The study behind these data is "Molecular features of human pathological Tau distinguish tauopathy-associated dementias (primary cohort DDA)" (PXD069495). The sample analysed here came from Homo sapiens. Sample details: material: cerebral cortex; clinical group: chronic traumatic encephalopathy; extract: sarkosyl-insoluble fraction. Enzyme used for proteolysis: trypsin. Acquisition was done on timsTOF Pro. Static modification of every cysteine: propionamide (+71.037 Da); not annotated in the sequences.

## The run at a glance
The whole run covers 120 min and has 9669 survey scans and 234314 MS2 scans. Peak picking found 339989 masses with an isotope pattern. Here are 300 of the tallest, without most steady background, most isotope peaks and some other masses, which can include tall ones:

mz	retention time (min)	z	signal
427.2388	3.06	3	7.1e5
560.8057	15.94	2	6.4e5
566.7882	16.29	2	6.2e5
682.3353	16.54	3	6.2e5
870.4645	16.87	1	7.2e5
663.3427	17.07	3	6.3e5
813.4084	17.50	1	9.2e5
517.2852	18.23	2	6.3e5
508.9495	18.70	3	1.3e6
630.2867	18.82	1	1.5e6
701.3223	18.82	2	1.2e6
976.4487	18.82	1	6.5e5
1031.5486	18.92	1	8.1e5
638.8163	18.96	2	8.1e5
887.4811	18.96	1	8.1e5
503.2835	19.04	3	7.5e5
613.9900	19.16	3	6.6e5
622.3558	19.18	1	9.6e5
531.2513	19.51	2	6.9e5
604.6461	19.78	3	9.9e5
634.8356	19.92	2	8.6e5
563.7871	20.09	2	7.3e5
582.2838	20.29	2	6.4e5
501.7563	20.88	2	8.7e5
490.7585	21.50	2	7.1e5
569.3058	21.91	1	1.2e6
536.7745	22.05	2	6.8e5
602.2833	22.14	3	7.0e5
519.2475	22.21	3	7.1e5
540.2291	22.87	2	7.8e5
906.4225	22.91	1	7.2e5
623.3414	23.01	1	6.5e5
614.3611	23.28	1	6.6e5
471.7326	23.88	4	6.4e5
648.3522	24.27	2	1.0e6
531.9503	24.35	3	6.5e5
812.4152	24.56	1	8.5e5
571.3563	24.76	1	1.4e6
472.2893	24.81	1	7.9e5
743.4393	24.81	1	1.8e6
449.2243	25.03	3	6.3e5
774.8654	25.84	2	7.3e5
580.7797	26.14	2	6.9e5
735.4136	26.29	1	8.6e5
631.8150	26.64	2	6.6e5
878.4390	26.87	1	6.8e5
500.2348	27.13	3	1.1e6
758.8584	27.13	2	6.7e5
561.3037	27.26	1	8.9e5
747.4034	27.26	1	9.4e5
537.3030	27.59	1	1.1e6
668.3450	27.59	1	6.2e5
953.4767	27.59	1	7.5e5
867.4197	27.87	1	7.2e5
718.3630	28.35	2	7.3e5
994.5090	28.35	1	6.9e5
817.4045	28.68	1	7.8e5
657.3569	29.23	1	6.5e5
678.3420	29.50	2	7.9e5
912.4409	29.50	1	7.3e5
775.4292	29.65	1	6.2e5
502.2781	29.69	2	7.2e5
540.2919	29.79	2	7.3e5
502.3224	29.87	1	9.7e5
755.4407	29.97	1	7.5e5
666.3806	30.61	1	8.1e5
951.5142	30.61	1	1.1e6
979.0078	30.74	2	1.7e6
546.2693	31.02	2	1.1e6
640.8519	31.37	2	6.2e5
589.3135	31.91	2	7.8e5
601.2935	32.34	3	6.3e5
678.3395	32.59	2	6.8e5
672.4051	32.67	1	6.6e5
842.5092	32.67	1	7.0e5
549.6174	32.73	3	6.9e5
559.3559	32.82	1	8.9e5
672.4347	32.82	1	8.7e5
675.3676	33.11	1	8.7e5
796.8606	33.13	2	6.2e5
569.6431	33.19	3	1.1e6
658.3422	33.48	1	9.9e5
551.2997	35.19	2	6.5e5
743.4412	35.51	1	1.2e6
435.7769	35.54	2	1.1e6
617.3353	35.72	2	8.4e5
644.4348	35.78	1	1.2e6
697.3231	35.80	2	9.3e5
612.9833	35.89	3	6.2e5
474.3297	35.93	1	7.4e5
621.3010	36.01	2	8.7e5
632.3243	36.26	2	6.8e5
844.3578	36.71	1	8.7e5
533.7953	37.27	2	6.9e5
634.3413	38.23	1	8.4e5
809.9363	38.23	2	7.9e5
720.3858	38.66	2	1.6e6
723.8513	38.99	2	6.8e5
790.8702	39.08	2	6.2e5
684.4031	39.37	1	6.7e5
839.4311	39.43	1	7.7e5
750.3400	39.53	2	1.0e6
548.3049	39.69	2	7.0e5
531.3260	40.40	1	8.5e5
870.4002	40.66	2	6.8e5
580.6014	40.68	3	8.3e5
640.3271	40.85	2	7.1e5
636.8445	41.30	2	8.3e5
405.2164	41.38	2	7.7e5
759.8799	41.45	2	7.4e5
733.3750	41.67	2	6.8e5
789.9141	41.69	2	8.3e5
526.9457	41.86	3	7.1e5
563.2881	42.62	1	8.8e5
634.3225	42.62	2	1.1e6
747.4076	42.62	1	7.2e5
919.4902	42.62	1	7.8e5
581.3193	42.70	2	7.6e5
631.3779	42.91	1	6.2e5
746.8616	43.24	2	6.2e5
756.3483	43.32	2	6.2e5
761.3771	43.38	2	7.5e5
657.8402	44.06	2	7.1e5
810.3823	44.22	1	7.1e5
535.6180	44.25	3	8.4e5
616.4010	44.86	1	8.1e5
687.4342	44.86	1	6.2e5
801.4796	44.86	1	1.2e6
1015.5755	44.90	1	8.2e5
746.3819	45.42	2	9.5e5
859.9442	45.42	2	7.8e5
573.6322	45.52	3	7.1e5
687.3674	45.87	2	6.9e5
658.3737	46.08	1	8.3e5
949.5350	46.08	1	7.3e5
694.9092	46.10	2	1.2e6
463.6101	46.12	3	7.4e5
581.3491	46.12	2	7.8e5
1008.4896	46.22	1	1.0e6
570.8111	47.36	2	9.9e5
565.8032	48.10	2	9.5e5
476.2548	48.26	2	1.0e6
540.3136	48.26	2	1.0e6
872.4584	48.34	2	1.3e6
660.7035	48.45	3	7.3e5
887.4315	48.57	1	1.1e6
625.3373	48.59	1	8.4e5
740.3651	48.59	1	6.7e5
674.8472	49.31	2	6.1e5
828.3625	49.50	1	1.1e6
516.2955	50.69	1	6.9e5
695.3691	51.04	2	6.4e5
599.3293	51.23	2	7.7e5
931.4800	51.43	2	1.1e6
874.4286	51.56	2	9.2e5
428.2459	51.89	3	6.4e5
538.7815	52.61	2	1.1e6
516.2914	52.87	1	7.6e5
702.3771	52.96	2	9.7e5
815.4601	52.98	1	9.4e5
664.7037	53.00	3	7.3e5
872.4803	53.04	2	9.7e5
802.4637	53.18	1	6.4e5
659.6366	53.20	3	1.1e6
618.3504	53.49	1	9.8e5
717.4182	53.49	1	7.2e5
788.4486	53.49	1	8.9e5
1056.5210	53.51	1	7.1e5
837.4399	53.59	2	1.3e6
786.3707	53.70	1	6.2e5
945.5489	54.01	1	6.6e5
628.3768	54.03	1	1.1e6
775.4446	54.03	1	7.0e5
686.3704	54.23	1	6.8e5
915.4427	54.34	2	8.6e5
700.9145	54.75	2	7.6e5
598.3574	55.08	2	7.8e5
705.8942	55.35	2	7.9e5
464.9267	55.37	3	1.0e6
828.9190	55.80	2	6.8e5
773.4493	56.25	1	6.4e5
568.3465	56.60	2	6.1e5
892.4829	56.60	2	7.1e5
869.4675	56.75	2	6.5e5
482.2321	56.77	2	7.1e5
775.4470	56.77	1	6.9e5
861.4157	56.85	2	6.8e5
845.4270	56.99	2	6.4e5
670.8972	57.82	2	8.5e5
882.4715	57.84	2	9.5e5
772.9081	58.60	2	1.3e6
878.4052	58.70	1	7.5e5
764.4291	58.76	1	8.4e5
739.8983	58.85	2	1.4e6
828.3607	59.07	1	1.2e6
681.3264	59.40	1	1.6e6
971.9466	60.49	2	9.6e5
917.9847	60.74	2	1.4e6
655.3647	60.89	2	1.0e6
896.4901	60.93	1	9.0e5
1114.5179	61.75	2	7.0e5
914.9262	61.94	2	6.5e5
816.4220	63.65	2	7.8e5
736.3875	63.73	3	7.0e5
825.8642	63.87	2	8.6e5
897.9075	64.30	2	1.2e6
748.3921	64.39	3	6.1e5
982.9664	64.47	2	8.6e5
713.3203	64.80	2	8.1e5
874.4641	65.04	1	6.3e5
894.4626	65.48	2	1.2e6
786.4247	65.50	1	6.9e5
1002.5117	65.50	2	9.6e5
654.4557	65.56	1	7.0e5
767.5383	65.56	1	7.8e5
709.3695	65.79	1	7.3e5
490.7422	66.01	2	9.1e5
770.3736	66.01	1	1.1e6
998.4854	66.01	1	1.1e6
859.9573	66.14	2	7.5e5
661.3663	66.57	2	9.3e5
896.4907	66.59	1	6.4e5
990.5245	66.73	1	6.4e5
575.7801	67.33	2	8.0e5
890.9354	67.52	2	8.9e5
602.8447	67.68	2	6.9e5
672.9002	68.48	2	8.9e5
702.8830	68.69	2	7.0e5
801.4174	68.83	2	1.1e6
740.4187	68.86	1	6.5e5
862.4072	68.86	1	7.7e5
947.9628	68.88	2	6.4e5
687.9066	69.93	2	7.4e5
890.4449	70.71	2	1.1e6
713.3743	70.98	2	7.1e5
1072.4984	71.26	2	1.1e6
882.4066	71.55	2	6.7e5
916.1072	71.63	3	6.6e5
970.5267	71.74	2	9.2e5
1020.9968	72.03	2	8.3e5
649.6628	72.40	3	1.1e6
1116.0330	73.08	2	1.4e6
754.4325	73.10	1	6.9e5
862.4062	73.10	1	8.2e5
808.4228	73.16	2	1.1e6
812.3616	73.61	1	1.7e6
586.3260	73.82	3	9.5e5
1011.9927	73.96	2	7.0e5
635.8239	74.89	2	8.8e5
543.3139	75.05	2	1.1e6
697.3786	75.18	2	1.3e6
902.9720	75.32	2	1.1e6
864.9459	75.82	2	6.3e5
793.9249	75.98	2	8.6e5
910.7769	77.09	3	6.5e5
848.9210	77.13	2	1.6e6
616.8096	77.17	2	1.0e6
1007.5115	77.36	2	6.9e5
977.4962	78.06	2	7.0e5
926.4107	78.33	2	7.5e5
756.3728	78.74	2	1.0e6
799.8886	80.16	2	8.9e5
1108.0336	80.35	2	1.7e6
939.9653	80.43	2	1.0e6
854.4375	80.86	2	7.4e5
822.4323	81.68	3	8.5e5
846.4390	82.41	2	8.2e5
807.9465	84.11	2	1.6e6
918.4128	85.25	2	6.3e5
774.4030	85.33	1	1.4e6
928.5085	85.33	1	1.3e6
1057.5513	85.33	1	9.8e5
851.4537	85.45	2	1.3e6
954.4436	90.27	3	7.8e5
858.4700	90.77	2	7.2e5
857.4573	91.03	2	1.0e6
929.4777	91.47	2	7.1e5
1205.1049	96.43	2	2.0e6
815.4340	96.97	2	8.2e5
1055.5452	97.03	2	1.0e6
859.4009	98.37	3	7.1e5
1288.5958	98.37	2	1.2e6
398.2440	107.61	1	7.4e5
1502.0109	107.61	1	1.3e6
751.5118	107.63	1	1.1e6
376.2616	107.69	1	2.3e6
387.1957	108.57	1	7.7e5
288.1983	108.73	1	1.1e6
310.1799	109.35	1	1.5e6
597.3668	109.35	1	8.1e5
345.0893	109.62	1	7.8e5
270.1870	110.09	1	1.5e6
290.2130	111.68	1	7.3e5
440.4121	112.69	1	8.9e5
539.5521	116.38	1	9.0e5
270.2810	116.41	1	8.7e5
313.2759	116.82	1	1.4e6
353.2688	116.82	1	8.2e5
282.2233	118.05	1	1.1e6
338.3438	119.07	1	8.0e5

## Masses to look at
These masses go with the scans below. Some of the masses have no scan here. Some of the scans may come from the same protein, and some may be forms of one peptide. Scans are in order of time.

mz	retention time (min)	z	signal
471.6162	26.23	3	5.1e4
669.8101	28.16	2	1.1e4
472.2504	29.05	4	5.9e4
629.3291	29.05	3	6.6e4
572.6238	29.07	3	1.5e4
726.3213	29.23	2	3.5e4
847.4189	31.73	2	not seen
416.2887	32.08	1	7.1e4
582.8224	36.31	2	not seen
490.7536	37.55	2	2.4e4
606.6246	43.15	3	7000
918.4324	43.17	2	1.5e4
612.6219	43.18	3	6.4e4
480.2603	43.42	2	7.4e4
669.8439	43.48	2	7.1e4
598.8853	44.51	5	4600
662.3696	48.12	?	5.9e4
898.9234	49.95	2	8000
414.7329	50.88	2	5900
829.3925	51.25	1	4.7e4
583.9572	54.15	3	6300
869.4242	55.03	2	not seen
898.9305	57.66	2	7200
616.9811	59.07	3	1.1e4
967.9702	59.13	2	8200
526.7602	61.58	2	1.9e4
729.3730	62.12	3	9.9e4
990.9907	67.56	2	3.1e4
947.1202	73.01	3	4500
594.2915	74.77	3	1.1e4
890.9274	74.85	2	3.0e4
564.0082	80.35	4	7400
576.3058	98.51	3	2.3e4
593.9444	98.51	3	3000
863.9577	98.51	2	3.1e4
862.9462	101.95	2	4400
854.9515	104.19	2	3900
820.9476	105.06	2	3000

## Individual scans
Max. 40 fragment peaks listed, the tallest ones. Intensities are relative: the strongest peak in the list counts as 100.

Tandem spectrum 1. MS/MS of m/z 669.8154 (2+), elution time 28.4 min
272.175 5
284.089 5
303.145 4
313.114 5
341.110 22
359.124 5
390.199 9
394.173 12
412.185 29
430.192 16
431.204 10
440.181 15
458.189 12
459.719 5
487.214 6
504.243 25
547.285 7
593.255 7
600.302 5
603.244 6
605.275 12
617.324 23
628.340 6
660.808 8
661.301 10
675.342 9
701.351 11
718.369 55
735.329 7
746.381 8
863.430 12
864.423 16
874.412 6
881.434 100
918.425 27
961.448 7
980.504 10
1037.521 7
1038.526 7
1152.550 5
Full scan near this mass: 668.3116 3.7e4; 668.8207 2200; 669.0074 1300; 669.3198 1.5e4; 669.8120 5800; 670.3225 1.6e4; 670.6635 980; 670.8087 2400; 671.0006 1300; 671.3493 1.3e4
Annotation: y7 = 881.434 | y6 = 718.369 | y4 = 504.243 | y5 = 617.324 | b4-H2O = 341.110 | a5 = 430.192 | y7-NH3 = 864.423 | b5-H2O = 440.181 | b5 = 458.189 | y7-H2O = 863.430 | y6-NH3 = 701.351 | precursor-NH3²⁺ = 661.301 | y8 = 980.504 | y3 = 390.199 | precursor-H2O²⁺ = 660.808 | y9 M+1 = 1038.526 | y9 = 1037.521 | y4-NH3 = 487.214 | b6-H2O = 603.244 | b3-H2O = 284.089 | y10 = 1152.550 | b4 = 359.124 | y5-NH3 = 600.302
Top hit: EGDGVYTLNNEK
Assignment confidence: very high
Could also be: none found

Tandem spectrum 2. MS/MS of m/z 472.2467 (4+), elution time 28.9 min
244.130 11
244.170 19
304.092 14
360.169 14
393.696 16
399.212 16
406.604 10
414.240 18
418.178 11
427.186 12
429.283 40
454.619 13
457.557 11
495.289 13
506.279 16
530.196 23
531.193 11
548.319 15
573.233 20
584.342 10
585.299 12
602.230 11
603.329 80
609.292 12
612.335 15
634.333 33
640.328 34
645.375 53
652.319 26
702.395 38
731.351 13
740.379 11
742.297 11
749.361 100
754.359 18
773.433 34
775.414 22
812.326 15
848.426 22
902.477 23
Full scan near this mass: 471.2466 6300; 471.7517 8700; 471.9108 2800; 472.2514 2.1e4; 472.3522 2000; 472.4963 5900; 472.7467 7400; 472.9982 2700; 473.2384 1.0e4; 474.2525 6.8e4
Annotation: y5 = 603.329 | y4 = 429.283 | y6 = 702.395 | y7 = 773.433 | y8 = 902.477 | internal PECE = 530.196 | internal CGK = 360.169 | b6 = 584.342
Top hit: AVGDKLPECEAVCGKPK
Assignment confidence: high
Could also be: none found

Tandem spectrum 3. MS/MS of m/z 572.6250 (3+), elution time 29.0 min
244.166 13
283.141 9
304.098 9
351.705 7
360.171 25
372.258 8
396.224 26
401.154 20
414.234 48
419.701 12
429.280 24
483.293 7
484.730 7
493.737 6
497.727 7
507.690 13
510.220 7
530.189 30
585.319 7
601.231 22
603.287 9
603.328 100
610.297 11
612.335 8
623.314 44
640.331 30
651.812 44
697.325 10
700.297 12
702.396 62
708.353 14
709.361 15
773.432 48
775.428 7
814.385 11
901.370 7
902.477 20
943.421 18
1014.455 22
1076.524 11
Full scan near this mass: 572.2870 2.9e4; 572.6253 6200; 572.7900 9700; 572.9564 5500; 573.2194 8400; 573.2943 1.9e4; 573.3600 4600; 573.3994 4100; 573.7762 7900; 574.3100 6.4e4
Against scan 2, this peptide measures about 170.10 Da lighter. The two peak together, so the shorter may have broken off the longer in the ion source. Shared peaks include that scan's y4, y5, y6, y7 and y8. Moved by the same mass: that scan's b6 to 414.234 (b4 here).
Annotation: y5 = 603.328 | y6 = 702.396 | y7 = 773.432 | b4 = 414.234 | y11²⁺ = 651.812 | internal PECE = 530.189 | b6 = 640.331 | b4-H2O = 396.224 | internal CGK = 360.171 | y4 = 429.280 | b9 = 1014.455 | internal PECEA = 601.231 | y8 = 902.477 | b8 = 943.421 | y12²⁺ = 708.353 | y2 = 244.166 | internal PECEAV = 700.297 | y9 = 1076.524 | b7 = 814.385 | b3-H2O = 283.141 | internal EC = 304.098 | y10²⁺ = 603.287 | y3 = 372.258 | a6 = 612.335 | y6²⁺ = 351.705
Top hit: GDKLPECEAVCGKPK
Assignment confidence: very high
Could also be: none found

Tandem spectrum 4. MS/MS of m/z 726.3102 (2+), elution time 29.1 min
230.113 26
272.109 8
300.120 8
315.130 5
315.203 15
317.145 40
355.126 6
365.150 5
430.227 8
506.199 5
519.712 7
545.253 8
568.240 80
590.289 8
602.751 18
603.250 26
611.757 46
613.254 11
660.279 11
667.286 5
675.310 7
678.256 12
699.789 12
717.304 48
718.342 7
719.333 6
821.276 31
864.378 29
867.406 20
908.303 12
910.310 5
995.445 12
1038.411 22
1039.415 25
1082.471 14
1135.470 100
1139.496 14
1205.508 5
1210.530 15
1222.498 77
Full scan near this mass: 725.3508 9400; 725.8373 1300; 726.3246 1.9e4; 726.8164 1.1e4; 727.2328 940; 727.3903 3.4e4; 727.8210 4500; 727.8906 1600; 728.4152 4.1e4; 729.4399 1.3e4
Annotation: y10 = 1135.470 | y10²⁺ = 568.240 | y11 = 1222.498 | y7 = 717.304 | y11²⁺ = 611.757 | b3 = 317.145 | y8 = 864.378 | b2 = 230.113 | y11-NH3²⁺ = 603.250 | y9 M+1 = 1039.415 | y9 = 1038.411 | y11-H2O²⁺ = 602.751 | y3 = 315.203 | y6 = 660.279 | y5 = 545.253 | b3-NH3 = 300.120 | y4 = 430.227 | y9²⁺ = 519.712
Top hit: TQSPCFGDDDPAK
Assignment confidence: very high
Could also be: none found

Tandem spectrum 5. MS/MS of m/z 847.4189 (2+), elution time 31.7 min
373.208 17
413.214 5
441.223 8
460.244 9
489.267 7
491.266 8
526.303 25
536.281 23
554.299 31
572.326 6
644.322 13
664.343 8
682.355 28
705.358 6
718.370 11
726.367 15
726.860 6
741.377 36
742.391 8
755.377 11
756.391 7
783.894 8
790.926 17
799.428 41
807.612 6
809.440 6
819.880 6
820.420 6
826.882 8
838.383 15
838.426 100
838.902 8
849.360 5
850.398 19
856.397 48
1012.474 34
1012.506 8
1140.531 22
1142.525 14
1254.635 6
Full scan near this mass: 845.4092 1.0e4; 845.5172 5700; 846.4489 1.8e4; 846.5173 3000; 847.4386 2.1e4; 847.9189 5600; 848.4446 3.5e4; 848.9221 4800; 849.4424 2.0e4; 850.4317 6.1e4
Annotation: y8 = 838.426 | b9 = 856.397 | y7 = 741.377 | y9 = 1012.474 | b7 = 554.299 | b8 = 682.355 | b7-H2O = 536.281 | y10 = 1140.531 | y3 = 373.208 | y13²⁺ = 726.367 | b9-H2O = 838.383 | y6 = 644.322 | y4 = 460.244 | b8-H2O = 664.343 | precursor-NH3²⁺ = 838.902 | y8-H2O = 820.420
Top hit: AGGGPTLQCPPPSSPEK
Assignment confidence: very high
Could also be: none found

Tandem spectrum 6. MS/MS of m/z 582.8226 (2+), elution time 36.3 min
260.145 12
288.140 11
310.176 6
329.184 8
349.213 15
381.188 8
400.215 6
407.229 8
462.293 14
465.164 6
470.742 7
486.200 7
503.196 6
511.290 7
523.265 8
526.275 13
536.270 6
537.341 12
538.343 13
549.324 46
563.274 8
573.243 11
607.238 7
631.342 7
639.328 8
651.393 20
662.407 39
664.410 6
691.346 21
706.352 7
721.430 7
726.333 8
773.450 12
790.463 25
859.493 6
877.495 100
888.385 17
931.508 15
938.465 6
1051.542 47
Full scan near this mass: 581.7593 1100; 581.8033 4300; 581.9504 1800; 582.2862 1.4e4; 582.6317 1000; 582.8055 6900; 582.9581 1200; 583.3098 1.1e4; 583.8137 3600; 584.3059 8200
Annotation: y8 = 877.495 | y9 = 1051.542 | y5 = 549.324 | y6 = 662.407 | y7 = 790.463 | y3 = 349.213 | y4 = 462.293 | y9²⁺ = 526.275 | y7-NH3 = 773.450 | a2 = 260.145 | b2 = 288.140 | internal SQL = 329.184 | b4-NH3 = 486.200 | y8-H2O = 859.493
Top hit: ICSQLSLTTK
Assignment confidence: very high
Could also be: none found

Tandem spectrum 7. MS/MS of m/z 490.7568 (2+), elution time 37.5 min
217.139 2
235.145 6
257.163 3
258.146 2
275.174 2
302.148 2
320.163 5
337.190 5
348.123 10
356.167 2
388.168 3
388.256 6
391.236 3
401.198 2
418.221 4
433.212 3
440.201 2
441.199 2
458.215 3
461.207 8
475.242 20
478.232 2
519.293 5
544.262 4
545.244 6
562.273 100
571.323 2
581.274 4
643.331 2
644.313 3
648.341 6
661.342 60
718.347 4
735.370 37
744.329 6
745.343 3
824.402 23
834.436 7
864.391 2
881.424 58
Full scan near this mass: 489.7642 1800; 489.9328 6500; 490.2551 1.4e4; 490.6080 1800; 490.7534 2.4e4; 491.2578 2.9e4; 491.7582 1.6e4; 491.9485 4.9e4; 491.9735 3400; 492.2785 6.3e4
Annotation: y5 = 562.273 | y6 = 661.342 | y8 = 881.424 | y7 = 824.402 | y4 = 475.242 | y5-NH3 = 545.244 | b3 = 320.163 | y3 = 418.221 | y5-H2O = 544.262 | y6-NH3 = 644.313 | y4-NH3 = 458.215 | y6-H2O = 643.331 | y3-NH3 = 401.198 | y8-NH3 = 864.391 | b3-H2O = 302.148
Top hit: VGYVSGWGR
Assignment confidence: very high
Could also be: none found
Probably mixed in: FVSEMLQK/2 at m/z 491.26, with y3 = 388.256 | y4 = 519.293 | y5 = 648.341 | y6 = 735.370 | y7 = 834.436

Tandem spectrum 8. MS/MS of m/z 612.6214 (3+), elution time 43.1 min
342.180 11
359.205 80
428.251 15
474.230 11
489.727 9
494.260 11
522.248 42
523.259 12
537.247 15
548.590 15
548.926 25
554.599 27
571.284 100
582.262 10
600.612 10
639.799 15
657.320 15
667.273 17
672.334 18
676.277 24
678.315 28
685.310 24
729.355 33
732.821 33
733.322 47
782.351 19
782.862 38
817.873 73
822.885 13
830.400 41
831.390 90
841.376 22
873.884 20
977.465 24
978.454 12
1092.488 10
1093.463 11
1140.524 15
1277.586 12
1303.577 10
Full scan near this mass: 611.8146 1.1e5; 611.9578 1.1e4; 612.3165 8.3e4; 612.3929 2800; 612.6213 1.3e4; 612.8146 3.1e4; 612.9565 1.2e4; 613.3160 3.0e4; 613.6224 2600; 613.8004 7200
Annotation: y5 = 571.284 | y14²⁺ = 831.390 | y3 = 359.205 | y13³⁺ = 522.248 | y8 = 830.400 | y13²⁺ = 782.862 | y7 = 729.355 | y14³⁺ = 554.599 | y9 = 977.465 | internal PCIHY = 685.310 | b7-H2O = 841.376 | y6 = 672.334 | y10 = 1140.524 | y14-NH3²⁺ = 822.885 | y11 = 1277.586 | y4 = 474.230 | y3-NH3 = 342.180
Top hit: SSPCIHYFTGTPDPSR
Assignment confidence: very high
Could also be: none found

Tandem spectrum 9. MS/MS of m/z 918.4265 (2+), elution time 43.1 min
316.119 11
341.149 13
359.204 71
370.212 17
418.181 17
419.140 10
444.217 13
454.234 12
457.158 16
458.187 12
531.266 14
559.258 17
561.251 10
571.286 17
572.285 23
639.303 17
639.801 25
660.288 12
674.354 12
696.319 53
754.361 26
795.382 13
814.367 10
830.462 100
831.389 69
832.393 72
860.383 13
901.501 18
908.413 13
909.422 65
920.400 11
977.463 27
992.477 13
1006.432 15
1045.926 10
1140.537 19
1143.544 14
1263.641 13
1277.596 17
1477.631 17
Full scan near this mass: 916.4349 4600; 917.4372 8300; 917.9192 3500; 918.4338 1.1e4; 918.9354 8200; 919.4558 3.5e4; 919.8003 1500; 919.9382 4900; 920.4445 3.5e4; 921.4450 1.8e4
The same neutral mass as scan 8, at another charge and at about the same time. The peaks in common include that scan's y3, y5, y9, y10, y11 and y14²⁺.
Annotation: y3 = 359.204 | y14²⁺ = 831.389 | precursor-H2O²⁺ = 909.422 | b6 = 696.319 | y9 = 977.463 | y11²⁺ M+1 = 639.801 | y10 = 1140.537 | y11 = 1277.596 | y11²⁺ = 639.303 | y5 = 571.286 | b5 = 559.258 | b13 = 1477.631 | b8 = 1006.432 | a5 = 531.266
Top hit: SSPCIHYFTGTPDPSR
Assignment confidence: high
Could also be: none found

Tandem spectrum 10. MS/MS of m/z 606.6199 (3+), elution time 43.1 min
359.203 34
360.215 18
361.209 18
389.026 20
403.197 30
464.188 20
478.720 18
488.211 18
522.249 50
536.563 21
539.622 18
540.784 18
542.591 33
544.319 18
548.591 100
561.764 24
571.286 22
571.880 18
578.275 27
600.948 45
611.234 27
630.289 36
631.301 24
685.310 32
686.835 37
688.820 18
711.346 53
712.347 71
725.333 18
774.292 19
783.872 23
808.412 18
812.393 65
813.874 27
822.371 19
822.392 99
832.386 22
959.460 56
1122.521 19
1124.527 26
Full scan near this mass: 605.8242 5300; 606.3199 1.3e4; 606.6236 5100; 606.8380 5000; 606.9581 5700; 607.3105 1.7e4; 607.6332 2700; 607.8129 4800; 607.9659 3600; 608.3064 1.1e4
Against scan 9, the neutral mass is about 18.00 Da lighter. Shared peaks include that scan's y3 and y5. Shifted by that mass, divided by the ion's charge: that scan's y9 to 959.460, y10 to 1122.521, y11²⁺ to 630.289, y14²⁺ to 822.392.
Annotation: y14³⁺ = 548.591 | y14²⁺ = 822.392 | y8 = 812.393 | y9 = 959.460 | y7 = 711.346 | internal PCIH = 522.249 | precursor-NH3³⁺ = 600.948 | y12²⁺ = 686.835 | y11²⁺ = 630.289 | y3 = 359.203 | internal PCIHY = 685.310 | y14-NH3²⁺ = 813.874 | y10²⁺ = 561.764 | y5 = 571.286 | internal PCIHYF = 832.386 | y10 = 1122.521 | b15²⁺ = 822.371
Top hit: SSPCIHYFTGT[-18.0106]PDPSR
Assignment confidence: high
Could also be: none found

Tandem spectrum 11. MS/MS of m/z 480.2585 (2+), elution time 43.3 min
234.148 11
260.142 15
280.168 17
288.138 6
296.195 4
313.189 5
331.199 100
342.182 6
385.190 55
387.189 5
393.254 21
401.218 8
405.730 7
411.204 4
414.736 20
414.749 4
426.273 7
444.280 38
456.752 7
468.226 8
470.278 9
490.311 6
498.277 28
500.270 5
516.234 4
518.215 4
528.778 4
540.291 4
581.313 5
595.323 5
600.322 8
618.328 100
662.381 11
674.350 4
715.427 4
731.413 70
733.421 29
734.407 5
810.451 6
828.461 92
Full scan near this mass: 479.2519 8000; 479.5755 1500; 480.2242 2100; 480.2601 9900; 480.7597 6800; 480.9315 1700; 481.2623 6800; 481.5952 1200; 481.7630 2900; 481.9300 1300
Annotation: y5 = 618.328 | y3 = 331.199 | y7 = 828.461 | y6 = 731.413 | internal PIC = 385.190 | y4 = 444.280 | internal PICL = 498.277 | y7²⁺ = 414.736 | internal IC-CO = 260.142 | y2 = 234.148 | y5-H2O = 600.322 | y4-H2O = 426.273 | y7-H2O²⁺ = 405.730 | b3 = 342.182 | y7-H2O = 810.451 | internal IC = 288.138 | internal PICLP = 595.323 | y3-H2O = 313.189 | b4 = 516.234
Top hit: MPICLPSK
Assignment confidence: very high
Could also be: none found

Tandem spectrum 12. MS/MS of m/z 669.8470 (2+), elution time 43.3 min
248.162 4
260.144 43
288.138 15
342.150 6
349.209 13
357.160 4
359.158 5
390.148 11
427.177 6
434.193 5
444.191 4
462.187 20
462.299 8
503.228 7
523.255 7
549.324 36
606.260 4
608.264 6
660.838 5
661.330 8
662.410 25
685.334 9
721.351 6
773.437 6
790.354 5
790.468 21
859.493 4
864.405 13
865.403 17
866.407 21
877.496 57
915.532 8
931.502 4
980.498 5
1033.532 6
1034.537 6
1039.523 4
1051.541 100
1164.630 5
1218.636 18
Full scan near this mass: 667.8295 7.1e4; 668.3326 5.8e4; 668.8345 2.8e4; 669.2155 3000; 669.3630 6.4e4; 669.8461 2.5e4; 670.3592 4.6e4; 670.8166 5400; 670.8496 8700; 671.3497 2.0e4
Compared with scan 6, this peptide measures about 174.05 Da heavier. Shared peaks include scan 6's y3, y4, y5, y6, y7, y8 and y9. Shifted by that mass: that scan's b2 to 462.187 (b3 here).
Annotation: y9 = 1051.541 | y8 = 877.496 | a2 = 260.144 | y5 = 549.324 | y6 = 662.410 | y7 = 790.468 | b3 = 462.187 | b2 = 288.138 | y3 = 349.209 | internal CSQ = 390.148 | precursor-NH3²⁺ = 661.330 | y4 = 462.299 | internal ICSQ = 503.228 | y7-NH3 = 773.437 | y9-NH3 = 1034.537 | y9-H2O = 1033.532 | b6 = 790.354 | y10 = 1164.630 | a3 = 434.193 | precursor-H2O²⁺ = 660.838 | y8-H2O = 859.493 | y2 = 248.162
Top hit: CICSQLSLTTK
Assignment confidence: very high
Could also be: none found

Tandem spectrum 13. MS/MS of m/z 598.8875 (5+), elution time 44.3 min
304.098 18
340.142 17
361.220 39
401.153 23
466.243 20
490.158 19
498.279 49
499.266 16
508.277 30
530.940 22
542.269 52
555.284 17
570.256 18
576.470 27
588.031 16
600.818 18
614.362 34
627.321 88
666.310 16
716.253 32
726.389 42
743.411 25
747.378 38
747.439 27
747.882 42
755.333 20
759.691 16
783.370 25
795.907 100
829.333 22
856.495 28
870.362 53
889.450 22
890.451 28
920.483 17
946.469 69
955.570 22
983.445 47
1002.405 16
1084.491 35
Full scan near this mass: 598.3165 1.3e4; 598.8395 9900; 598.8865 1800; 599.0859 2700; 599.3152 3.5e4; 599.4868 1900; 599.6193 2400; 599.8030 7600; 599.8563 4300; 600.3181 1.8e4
Annotation: y14²⁺ = 795.907 | y5 = 627.321 | y8 = 946.469 | y9²⁺ = 542.269 | y4 = 498.279 | y13²⁺ M+1 = 747.882 | y6 = 726.389 | y3 = 361.220 | y13²⁺ = 747.378 | internal PECEAD = 716.253 | internal PPEIA = 508.277 | y21³⁺ = 783.370 | b7 = 829.333 | y14³⁺ = 530.940 | y7 = 889.450 | y12³⁺ = 466.243 | internal CEAD = 490.158 | internal EC = 304.098 | y20³⁺ = 759.691
Top hit: LPECEADDGCPKPPEIAHGYVEHSVR
Assignment confidence: very high
Could also be: none found

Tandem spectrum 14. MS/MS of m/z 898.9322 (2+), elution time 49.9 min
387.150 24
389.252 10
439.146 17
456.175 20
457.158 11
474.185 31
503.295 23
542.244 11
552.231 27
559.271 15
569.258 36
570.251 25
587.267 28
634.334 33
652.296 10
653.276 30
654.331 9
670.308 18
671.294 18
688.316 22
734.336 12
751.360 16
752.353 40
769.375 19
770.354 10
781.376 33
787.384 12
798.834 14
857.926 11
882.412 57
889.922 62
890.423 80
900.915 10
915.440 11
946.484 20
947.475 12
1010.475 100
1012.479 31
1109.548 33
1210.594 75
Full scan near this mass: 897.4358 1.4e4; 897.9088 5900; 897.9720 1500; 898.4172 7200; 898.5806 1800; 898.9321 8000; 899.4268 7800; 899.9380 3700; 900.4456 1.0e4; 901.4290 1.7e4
Annotation: y8 = 1010.475 | precursor-NH3²⁺ = 890.423 | y10 = 1210.594 | precursor-H2O²⁺ = 889.922 | y7 = 882.412 | b5-H2O = 569.258 | y9 = 1109.548 | y6 = 781.376 | y5 = 634.334 | b4 = 474.185 | b5 = 587.267 | b3 = 387.150 | y4 = 503.295 | b6 = 688.316 | b4-H2O = 456.175 | y8-CH4SO = 946.484 | b7-H2O = 769.375 | b6-H2O = 670.308 | b6-NH3 = 671.294 | a5 = 559.271 | b7 = 787.384 | b4-NH3 = 457.158 | b8 = 915.440 | b7-NH3 = 770.354 | y3 = 389.252
Top hit: QEESITVQTM[+15.9949]MNTLR
Assignment confidence: high
Could also be: none found

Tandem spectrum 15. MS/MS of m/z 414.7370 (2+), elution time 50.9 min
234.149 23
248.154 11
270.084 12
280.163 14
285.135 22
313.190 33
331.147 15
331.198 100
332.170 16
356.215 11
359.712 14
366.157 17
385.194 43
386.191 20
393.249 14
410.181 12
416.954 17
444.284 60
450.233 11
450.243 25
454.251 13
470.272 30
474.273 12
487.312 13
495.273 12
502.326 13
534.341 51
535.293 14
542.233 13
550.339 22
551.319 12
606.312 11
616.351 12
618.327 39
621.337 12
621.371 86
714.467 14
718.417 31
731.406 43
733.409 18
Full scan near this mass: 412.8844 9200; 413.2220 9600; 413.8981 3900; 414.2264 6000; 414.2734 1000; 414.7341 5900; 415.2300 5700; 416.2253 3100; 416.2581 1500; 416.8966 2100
Compared with scan 11, the neutral mass is about 131.04 Da lighter. The peaks in common include scan 11's y2, y3, y4, y5 and y6. Shifted by that mass: that scan's b4 to 385.194 (b3 here).
Annotation: y3 = 331.198 | y4 = 444.284 | b3 = 385.194 | y6 = 731.406 | y5 = 618.327 | y3-H2O = 313.190 | y2 = 234.149
Top hit: PICLPSK
Assignment confidence: very high
Could also be: none found

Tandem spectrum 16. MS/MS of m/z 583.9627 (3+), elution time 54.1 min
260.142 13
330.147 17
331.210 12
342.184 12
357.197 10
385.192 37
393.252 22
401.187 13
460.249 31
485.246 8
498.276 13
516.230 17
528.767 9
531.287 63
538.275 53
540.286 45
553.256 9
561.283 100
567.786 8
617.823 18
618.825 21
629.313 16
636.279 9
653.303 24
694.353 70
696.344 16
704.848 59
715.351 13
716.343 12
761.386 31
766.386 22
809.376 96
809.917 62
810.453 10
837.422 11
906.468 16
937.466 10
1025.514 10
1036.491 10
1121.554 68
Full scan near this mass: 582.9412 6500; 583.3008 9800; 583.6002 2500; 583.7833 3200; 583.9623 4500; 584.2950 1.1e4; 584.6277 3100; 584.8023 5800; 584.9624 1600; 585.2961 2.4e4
Compared with scan 11, this peptide measures about 790.36 Da heavier. Recurring here: that scan's b3 and b4. Shifted by that mass, divided by the ion's charge: that scan's y3 to 1121.554 (y10 here), y7²⁺ to 809.917 (y14²⁺ here).
Annotation: y10²⁺ = 561.283 | y7 = 809.376 | y6 = 694.353 | y10 = 1121.554 | y5 = 531.287 | y14²⁺ = 809.917 | y12²⁺ = 704.848 | internal PIC = 385.192 | y13²⁺ = 761.386 | y4 = 460.249 | y11²⁺ = 617.823 | b4 = 516.230 | b5 = 629.313 | y12-NH3²⁺ = 696.344 | internal PICL = 498.276 | y3 = 331.210 | b3 = 342.184 | y8 = 937.466 | b9²⁺ = 528.767
Top hit: MPICLPSKDYAEVGR
Assignment confidence: very high
Could also be: none found

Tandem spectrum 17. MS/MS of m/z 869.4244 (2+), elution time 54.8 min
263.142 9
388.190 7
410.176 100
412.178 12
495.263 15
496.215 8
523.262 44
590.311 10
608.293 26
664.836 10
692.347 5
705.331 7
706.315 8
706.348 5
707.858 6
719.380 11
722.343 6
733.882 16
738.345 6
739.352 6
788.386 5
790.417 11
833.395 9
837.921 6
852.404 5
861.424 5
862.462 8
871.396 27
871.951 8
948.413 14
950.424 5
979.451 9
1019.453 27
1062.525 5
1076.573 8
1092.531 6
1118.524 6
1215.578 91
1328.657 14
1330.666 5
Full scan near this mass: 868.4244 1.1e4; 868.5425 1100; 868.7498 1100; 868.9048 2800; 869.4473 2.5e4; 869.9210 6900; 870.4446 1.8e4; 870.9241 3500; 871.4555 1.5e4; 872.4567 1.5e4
Annotation: b3 = 410.176 | y10 = 1215.578 | b4 = 523.262 | y8 = 1019.453 | y10²⁺ = 608.293 | a4 = 495.263 | y11 = 1328.657 | y7 = 948.413 | b7 = 790.417 | b6 = 719.380 | y4 = 590.311 | y11²⁺ = 664.836 | y6 = 833.395 | b2 = 263.142 | y5 = 705.331 | y12²⁺ = 738.345 | y9 = 1118.524 | y12-CH4SO²⁺ = 706.348
Top hit: YVM[+15.9949]LPVADQDQCIR
Assignment confidence: very high
Could also be: none found

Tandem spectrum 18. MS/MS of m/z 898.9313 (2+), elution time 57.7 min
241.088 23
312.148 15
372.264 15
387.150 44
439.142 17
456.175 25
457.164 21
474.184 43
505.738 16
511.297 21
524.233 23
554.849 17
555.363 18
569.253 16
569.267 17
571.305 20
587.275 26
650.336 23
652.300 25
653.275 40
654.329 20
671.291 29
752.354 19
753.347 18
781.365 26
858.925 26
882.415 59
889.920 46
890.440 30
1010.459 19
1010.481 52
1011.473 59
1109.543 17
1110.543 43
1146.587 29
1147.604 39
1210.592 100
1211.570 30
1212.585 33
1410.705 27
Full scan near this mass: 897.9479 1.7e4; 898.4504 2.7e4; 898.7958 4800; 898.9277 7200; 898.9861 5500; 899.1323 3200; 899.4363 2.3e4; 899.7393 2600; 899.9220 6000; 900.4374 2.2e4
Same precursor as scan 14, but 8 min later. A modification may sit on another residue here, which would move the fragments between the two sites. Shared peaks include scan 14's b3, b4, b5, y6, y7, y8, y9 and y10.
Annotation: y10 = 1210.592 | y7 = 882.415 | y8 = 1010.481 | precursor-H2O²⁺ = 889.920 | b3 = 387.150 | b4 = 474.184 | b6-NH3 = 671.291 | y10-CH4SO = 1146.587 | y12 = 1410.705 | b5 = 587.275 | y6 = 781.365 | b4-H2O = 456.175 | y5 = 650.336 | b4-NH3 = 457.164 | y9 = 1109.543 | b5-H2O = 569.253 | y8²⁺ = 505.738
Top hit: QEESITVQTMM[+15.9949]NTLR
Assignment confidence: high
Could also be: QEESITVQTM[+15.9949]MNTLR - very low
The doubt is over which residue is modified.

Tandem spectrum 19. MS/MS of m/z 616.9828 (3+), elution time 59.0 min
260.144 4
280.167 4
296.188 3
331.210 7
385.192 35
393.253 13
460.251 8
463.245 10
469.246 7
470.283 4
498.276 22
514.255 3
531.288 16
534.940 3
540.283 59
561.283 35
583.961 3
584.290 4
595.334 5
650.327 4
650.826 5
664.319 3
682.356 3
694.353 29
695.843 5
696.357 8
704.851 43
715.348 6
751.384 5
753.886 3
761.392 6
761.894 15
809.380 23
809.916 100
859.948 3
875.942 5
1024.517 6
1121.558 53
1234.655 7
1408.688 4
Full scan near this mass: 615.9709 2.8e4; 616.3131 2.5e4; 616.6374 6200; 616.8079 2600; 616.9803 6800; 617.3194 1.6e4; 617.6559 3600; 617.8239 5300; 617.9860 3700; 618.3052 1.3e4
Relative to scan 16, this peptide measures about 99.06 Da heavier. Shared peaks include that scan's y5, y6, y7, y10, y10²⁺, y12²⁺, y13²⁺ and y14²⁺.
Annotation: y14²⁺ = 809.916 | y14³⁺ = 540.283 | y10 = 1121.558 | y12²⁺ = 704.851 | y10²⁺ = 561.283 | internal PIC = 385.192 | y6 = 694.353 | y7 = 809.380 | internal PICL = 498.276 | y5 = 531.288 | y4 = 460.251 | y8²⁺ = 469.246 | y11 = 1234.655 | y3 = 331.210 | y9 = 1024.517 | y13²⁺ = 761.392 | b11-H2O²⁺ = 650.826 | y12-H2O²⁺ = 695.843 | y15³⁺ M+1 = 584.290 | y12 = 1408.688 | internal PICLPS = 682.356 | y15³⁺ = 583.961 | y5-NH3 = 514.255
Top hit: VMPICLPSKDYAEVGR
Assignment confidence: very high
Could also be: none found

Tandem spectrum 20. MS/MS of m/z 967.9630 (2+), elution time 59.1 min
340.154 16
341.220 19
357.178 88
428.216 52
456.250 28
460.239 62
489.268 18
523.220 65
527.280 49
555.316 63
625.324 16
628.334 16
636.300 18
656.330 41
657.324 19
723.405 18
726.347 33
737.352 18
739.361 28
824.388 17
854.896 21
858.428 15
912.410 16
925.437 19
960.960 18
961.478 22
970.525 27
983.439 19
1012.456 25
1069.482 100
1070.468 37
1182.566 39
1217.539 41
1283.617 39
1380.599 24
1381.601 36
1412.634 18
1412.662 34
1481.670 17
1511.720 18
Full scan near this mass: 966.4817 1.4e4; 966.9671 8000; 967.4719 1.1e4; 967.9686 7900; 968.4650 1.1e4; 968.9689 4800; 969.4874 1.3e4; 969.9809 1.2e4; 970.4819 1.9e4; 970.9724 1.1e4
Annotation: b3 = 357.178 | b5 = 555.316 | y4 = 460.239 | y11 = 1217.539 | y10 = 1070.468 | y12 M+1 = 1381.601 | y6 = 726.347 | b4 = 456.250 | y12 = 1380.599 | y9 = 983.439 | y8 = 912.410 | b3-NH3 = 340.154
Top hit: VQEVVYFSAADHEPESK
Assignment confidence: very high
Could also be: none found

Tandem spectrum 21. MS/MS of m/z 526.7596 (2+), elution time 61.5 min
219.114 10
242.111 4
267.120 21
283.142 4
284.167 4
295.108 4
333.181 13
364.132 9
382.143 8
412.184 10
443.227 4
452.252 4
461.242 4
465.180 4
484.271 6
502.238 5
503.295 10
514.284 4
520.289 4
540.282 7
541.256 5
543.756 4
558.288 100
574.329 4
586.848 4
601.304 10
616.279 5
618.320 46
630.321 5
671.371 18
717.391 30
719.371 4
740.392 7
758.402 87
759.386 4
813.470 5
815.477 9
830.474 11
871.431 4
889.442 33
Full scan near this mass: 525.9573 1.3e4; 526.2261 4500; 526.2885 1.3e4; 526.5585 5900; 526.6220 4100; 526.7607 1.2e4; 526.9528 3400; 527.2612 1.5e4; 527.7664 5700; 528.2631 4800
Annotation: y8 = 758.402 | a2 = 267.120 | y7 = 671.371 | b3-H2O = 364.132 | b3 = 382.143 | y8-H2O = 740.392 | y6 = 574.329 | b2 = 295.108
Top hit: M[+15.9949]FSPPVSSGK
Assignment confidence: high
Could also be: none found

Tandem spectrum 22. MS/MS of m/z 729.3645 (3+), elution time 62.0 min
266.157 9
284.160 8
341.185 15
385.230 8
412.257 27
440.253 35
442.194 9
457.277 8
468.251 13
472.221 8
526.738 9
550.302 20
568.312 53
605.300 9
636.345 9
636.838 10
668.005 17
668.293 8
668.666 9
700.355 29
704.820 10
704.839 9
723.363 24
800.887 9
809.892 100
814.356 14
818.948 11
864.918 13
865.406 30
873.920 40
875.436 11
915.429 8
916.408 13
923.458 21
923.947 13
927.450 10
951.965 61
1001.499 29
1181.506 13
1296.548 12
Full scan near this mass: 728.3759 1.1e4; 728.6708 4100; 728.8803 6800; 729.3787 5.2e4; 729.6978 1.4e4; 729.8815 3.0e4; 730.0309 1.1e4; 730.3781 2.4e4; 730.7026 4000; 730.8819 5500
Annotation: y14²⁺ = 809.892 | y17²⁺ = 951.965 | b6 = 568.312 | y15²⁺ = 873.920 | b5 = 440.253 | y15-NH3²⁺ = 865.406 | y19³⁺ = 700.355 | y18²⁺ = 1001.499 | a5 = 412.257 | precursor-H2O³⁺ = 723.363 | y16²⁺ = 923.458 | b6-H2O = 550.302 | y18³⁺ = 668.005 | b4 = 341.185 | y7 = 814.356 | y10 = 1181.506 | y15-H2O²⁺ = 864.918 | y12²⁺ = 704.820 | b12²⁺ = 636.345 | y9²⁺ = 526.738 | y14-H2O²⁺ = 800.887 | b3 = 284.160
Top hit: SPVGVQPILNEHTFCAGMSK
Assignment confidence: very high
Could also be: none found

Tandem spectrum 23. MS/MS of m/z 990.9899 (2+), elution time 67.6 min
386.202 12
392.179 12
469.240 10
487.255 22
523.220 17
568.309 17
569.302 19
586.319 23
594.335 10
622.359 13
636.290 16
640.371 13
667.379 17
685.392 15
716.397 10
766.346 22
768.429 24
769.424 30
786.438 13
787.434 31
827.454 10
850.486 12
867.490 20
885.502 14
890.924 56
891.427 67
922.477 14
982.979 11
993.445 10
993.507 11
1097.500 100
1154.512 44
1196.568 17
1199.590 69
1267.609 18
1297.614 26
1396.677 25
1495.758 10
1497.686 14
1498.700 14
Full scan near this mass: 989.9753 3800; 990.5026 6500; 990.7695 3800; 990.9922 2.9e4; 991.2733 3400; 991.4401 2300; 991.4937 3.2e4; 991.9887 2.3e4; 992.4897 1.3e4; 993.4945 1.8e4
Annotation: y9 = 1097.500 | y16²⁺ M+1 = 891.427 | y16²⁺ = 890.924 | y10 = 1154.512 | y11 = 1267.609 | y4 = 523.220 | y5 = 636.290 | y13 M+1 = 1498.700 | y13 = 1497.686 | b8 = 827.454
Top hit: SLPSVETLGCTSVICSDK
Assignment confidence: high
Could also be: none found
Probably mixed in: TVTNAVVTVPAYFNDSQR/2 at m/z 991.50, with b5 = 487.255 | b6 = 586.319 | b7 = 685.392 | y6 = 766.346 | b8 = 786.438 | b9 = 885.502 | y10 = 1196.568 | y11 = 1297.614 | y12 = 1396.677 | y13 = 1495.758

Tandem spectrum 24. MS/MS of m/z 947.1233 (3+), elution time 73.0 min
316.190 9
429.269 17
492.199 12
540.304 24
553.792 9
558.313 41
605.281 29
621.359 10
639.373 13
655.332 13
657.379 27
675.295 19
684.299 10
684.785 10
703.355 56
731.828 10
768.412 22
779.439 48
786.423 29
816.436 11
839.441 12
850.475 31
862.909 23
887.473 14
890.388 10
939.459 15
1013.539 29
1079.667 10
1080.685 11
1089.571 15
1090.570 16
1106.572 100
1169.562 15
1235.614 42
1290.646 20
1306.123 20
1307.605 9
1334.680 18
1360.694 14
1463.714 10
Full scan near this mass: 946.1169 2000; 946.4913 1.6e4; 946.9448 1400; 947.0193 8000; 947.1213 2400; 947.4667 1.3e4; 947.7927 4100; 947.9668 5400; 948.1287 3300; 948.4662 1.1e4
Annotation: y7 = 779.439 | y8 = 850.475 | y9 = 1013.539 | y24²⁺ = 1306.123 | y21²⁺ = 1169.562
Top hit: VEGDTCSLNEFTITGSTYAPIGEVHK
Assignment confidence: low
Could also be: none found
Probably mixed in: AVCM[+15.9949]LSNTTAIAEAWAR/2 at m/z 947.96, with b5 = 605.281 | y6 = 703.355 | y7 = 816.436 | y8 = 887.473 | y10 = 1089.571 | y12 = 1290.646

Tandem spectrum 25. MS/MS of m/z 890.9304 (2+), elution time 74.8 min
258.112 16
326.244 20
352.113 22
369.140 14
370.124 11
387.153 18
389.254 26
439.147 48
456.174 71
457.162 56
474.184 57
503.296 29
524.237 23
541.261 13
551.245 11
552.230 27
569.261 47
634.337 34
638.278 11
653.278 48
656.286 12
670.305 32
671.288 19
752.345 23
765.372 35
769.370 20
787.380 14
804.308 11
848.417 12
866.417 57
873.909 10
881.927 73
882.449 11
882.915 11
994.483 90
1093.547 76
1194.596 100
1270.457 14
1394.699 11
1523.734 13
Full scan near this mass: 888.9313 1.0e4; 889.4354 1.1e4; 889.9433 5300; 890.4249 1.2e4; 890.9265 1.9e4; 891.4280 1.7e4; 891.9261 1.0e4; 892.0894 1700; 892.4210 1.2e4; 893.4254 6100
Compared with scan 18, this peptide measures about 16.00 Da lighter. Recurring here: scan 18's b3 and b4. Moved by the same mass: that scan's y5 to 634.337, y6 to 765.372, y7 to 866.417, y8 to 994.483, y9 to 1093.547.
Annotation: y10 = 1194.596 | y8 = 994.483 | y9 = 1093.547 | precursor-H2O²⁺ = 881.927 | b4-H2O = 456.174 | b4 = 474.184 | y7 = 866.417 | b4-NH3 = 457.162 | b5-H2O = 569.261 | y6 = 765.372 | y5 = 634.337 | b6-H2O = 670.305 | y4 = 503.296 | y3 = 389.254 | b7-H2O = 769.370 | b6-NH3 = 671.288 | b3 = 387.153 | b2 = 258.112 | b3-H2O = 369.140 | b7 = 787.380 | y13 = 1523.734 | y7-H2O = 848.417 | b3-NH3 = 370.124 | y12 = 1394.699
Top hit: QEESITVQTMMNTLR
Assignment confidence: very high
Could also be: none found

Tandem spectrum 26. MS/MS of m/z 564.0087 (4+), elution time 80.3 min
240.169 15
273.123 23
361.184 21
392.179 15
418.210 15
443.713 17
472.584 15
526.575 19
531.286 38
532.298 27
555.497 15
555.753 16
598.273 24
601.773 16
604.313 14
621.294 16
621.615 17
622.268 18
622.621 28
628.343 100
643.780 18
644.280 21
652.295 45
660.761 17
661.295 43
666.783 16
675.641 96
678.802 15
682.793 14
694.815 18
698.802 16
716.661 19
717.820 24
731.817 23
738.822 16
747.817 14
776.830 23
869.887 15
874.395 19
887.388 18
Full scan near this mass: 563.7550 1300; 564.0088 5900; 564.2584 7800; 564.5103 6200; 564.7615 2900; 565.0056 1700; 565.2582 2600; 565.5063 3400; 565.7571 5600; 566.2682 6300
Annotation: no ion series assigned
Top hit: no confident match

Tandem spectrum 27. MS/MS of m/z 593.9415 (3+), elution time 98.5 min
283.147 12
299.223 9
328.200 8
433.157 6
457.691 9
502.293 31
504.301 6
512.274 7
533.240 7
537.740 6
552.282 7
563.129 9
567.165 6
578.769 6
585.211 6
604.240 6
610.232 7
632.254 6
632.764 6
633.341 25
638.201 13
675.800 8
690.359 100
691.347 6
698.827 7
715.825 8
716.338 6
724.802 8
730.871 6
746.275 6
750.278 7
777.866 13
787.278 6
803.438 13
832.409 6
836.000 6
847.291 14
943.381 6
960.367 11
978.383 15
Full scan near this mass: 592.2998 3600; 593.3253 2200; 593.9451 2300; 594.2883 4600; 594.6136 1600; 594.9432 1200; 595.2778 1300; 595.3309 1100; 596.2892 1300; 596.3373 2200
Annotation: y6 = 690.359 | y4 = 502.293 | y5 = 633.341 | y7 = 803.438
Top hit: EPAAEIEALLGMDLVR with an iron(III) ion in place of three protons (+52.911 Da) (unlocalised)
Assignment confidence: low
Could also be: none found

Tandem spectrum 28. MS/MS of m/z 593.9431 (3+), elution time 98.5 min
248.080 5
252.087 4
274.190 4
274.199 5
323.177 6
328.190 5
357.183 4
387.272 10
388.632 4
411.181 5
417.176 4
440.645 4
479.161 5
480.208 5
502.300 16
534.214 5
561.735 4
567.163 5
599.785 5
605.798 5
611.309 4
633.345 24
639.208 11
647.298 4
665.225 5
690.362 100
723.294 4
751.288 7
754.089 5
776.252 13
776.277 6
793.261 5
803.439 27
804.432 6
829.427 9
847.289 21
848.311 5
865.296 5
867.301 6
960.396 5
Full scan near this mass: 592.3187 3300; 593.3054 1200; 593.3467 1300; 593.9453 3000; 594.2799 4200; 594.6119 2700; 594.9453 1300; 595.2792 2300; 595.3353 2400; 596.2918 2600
Annotation: y6 = 690.362 | y7 = 803.439 | y5 = 633.345 | y4 = 502.300 | y3 = 387.272 | b7 = 793.261 | internal DLV = 328.190 | b5-H2O = 480.208 | y2 = 274.190 | b6 = 611.309
Top hit: EPAAEIEALLGMDLVR with an iron(III) ion in place of three protons (+52.911 Da) (unlocalised)
Assignment confidence: high
Could also be: none found

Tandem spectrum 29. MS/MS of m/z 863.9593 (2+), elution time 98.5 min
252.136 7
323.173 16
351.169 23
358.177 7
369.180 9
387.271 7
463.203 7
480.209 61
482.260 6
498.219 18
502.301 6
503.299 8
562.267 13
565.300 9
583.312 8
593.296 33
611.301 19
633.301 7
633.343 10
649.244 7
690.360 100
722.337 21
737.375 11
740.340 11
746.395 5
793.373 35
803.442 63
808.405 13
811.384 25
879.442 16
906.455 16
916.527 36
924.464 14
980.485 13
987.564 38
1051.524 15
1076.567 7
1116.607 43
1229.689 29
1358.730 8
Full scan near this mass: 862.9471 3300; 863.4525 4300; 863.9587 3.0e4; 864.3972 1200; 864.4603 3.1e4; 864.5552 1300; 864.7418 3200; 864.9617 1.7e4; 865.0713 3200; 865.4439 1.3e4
Compared with scan 28, the neutral mass is about 52.90 Da lighter. Recurring here: that scan's b6, y3, y4, y5, y6 and y7. Shifted by that mass: that scan's b7 to 740.340.
Annotation: y6 = 690.360 | y7 = 803.442 | b5-H2O = 480.209 | y10 = 1116.607 | y9 = 987.564 | y8 = 916.527 | b8-H2O = 793.373 | b6-H2O = 593.296 | y11 = 1229.689 | b8 = 811.384 | b4-H2O = 351.169 | b7-H2O = 722.337 | b6 = 611.301 | b5 = 498.219 | b9-H2O = 906.455 | b9 = 924.464 | b7 = 740.340 | y5 = 633.343 | b4 = 369.180 | y12 = 1358.730 | a6 = 583.312 | b11-H2O = 1076.567 | y3 = 387.271 | internal PAAEI = 482.260 | y4 = 502.301
Top hit: EPAAEIEALLGMDLVR
Assignment confidence: very high
Could also be: none found

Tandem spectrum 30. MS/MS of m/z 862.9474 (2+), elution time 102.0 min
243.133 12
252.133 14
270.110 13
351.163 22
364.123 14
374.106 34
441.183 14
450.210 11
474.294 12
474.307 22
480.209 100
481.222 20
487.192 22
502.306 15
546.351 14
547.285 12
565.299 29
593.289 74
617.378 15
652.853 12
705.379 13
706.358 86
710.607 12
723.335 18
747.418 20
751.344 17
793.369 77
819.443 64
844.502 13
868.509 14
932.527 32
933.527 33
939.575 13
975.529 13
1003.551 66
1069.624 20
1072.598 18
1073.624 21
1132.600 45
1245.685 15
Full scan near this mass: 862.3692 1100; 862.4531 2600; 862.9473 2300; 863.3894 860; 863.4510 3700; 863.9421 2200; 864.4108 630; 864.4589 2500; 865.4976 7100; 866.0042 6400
Annotation: b5 = 480.209 | y6 = 706.358 | b8 = 793.369 | b6 = 593.289 | y9 = 1003.551 | y7 = 819.443 | y10 = 1132.600 | y8 M+1 = 933.527 | y8 = 932.527 | a6 = 565.299 | b4 = 351.163 | y4 = 502.306 | y11 = 1245.685 | a3 = 252.133 | internal EI = 243.133
Top hit: [-18.0106]-EPAAEIEALLGM[+15.9949]DLVR
Assignment confidence: moderate
Could also be: none found

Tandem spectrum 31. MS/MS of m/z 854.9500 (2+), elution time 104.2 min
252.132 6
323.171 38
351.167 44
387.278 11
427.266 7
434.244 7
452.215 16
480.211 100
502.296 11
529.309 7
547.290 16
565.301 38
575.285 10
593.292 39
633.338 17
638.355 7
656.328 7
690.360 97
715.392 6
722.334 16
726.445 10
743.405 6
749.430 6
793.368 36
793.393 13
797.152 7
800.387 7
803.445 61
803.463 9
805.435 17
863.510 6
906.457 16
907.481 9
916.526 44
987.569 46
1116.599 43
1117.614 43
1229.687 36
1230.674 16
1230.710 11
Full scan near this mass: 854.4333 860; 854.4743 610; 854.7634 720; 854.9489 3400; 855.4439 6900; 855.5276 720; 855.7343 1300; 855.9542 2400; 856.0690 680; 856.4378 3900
Against scan 29, this peptide measures about 18.02 Da lighter. Recurring here: that scan's y4, y5, y6, y7, y8, y9, y10 and y11. Moved by the same mass: scan 29's b4 to 351.167, b5 to 480.211, b6 to 593.292, b7 to 722.334, b8 to 793.368.
Annotation: b5 = 480.211 | y6 = 690.360 | y7 = 803.445 | y9 = 987.569 | y8 = 916.526 | b4 = 351.167 | y10 = 1116.599 | b6 = 593.292 | a6 = 565.301 | a4 = 323.171 | b8 = 793.368 | y11 = 1229.687 | y5 = 633.338 | b7 = 722.334 | a5 = 452.215 | b9 = 906.457 | y4 = 502.296 | y3 = 387.278 | b6-H2O = 575.285 | a3 = 252.132 | y13²⁺ = 715.392
Top hit: [-18.0106]-EPAAEIEALLGMDLVR
Assignment confidence: moderate
Could also be: none found

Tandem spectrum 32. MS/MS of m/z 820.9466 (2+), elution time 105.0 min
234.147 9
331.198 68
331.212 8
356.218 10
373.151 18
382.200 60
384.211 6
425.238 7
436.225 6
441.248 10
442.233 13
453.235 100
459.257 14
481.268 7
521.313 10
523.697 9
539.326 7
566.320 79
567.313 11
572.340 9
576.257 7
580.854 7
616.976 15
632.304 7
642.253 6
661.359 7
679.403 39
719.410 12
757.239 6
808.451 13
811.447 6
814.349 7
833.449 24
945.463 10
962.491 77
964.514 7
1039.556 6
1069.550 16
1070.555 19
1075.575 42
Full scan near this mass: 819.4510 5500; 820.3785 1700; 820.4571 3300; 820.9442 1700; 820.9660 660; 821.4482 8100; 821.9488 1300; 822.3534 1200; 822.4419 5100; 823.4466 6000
Annotation: b7 = 566.320 | y7 = 962.491 | y8 = 1075.575 | b8 = 679.403 | y6 = 833.449 | b9 = 808.451 | y7-NH3 = 945.463
Top hit: APLGAGVIERHVEHR
Assignment confidence: low
Could also be: none found

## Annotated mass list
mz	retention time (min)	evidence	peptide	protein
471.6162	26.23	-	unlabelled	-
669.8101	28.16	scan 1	EGDGVYTLNNEK	HP
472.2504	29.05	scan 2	AVGDKLPECEAVCGKPK	HP (or a close relative)
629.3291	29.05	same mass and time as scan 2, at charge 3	AVGDKLPECEAVCGKPK	HP (or a close relative)
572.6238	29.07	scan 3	GDKLPECEAVCGKPK	HP (or a close relative)
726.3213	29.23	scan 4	TQSPCFGDDDPAK	SCRN1
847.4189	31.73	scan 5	AGGGPTLQCPPPSSPEK	MBOAT7
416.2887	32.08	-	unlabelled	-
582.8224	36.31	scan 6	ICSQLSLTTK	SCRN1
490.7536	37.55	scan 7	VGYVSGWGR	HP
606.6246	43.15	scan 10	SSPCIHYFTGT[-18.0106]PDPSR	SCRN1
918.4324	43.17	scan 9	SSPCIHYFTGTPDPSR	SCRN1
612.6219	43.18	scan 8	SSPCIHYFTGTPDPSR	SCRN1
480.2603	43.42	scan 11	MPICLPSK	HP (or a close relative)
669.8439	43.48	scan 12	CICSQLSLTTK	SCRN1
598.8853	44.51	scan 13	LPECEADDGCPKPPEIAHGYVEHSVR	HP
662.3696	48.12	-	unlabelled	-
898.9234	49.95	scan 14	QEESITVQTM[+15.9949]MNTLR	SCRN1
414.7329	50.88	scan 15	PICLPSK	HP (or a close relative)
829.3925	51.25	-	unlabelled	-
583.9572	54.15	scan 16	MPICLPSKDYAEVGR	HP
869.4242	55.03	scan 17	YVM[+15.9949]LPVADQDQCIR	HP
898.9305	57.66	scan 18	QEESITVQTMM[+15.9949]NTLR (site uncertain)	SCRN1
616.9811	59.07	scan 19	VMPICLPSKDYAEVGR	HP
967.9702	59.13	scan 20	VQEVVYFSAADHEPESK	SCRN1
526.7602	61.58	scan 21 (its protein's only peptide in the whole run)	M[+15.9949]FSPPVSSGK	TCF4 (rests on one peptide)
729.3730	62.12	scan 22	SPVGVQPILNEHTFCAGMSK	HP
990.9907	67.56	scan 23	SLPSVETLGCTSVICSDK	ATP2A2 (or a close relative)
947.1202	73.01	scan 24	VEGDTCSLNEFTITGSTYAPIGEVHK (uncertain)	ATP2A2, if the peptide is right
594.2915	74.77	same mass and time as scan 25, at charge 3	QEESITVQTMMNTLR	SCRN1
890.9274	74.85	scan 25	QEESITVQTMMNTLR	SCRN1
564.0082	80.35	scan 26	unlabelled	-
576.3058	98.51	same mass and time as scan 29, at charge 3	EPAAEIEALLGMDLVR	SCRN1
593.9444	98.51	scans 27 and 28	EPAAEIEALLGMDLVR with an iron(III) ion in place of three protons (+52.911 Da) (unlocalised)	SCRN1
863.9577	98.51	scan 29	EPAAEIEALLGMDLVR	SCRN1
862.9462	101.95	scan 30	[-18.0106]-EPAAEIEALLGM[+15.9949]DLVR (uncertain)	SCRN1, if the peptide is right
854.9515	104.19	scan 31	[-18.0106]-EPAAEIEALLGMDLVR (uncertain)	SCRN1, if the peptide is right
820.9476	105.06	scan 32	APLGAGVIERHVEHR (uncertain)	LYSMD2, if the peptide is right

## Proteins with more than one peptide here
- Scans 1, 2, 3, 7, 11, 13, 15, 16, 17, 19 and 22: 11 peptides of Haptoglobin (HP, P00738). These scans cover residues 83-108, 120-131, 137-153, 262-286, 298-311 and 326-345 of its 406 residues. 4 of the peptides could also come from a close relative.
- Scans 4, 6, 8, 9, 10, 12, 14, 18, 20, 25, 28 and 29: 7 peptides of Secernin-1 (SCRN1, Q12765). These scans cover residues 35-51, 99-114, 186-196, 245-259, 287-302 and 320-332 of its 414 residues. Scans 27, 30 and 31 may belong here too.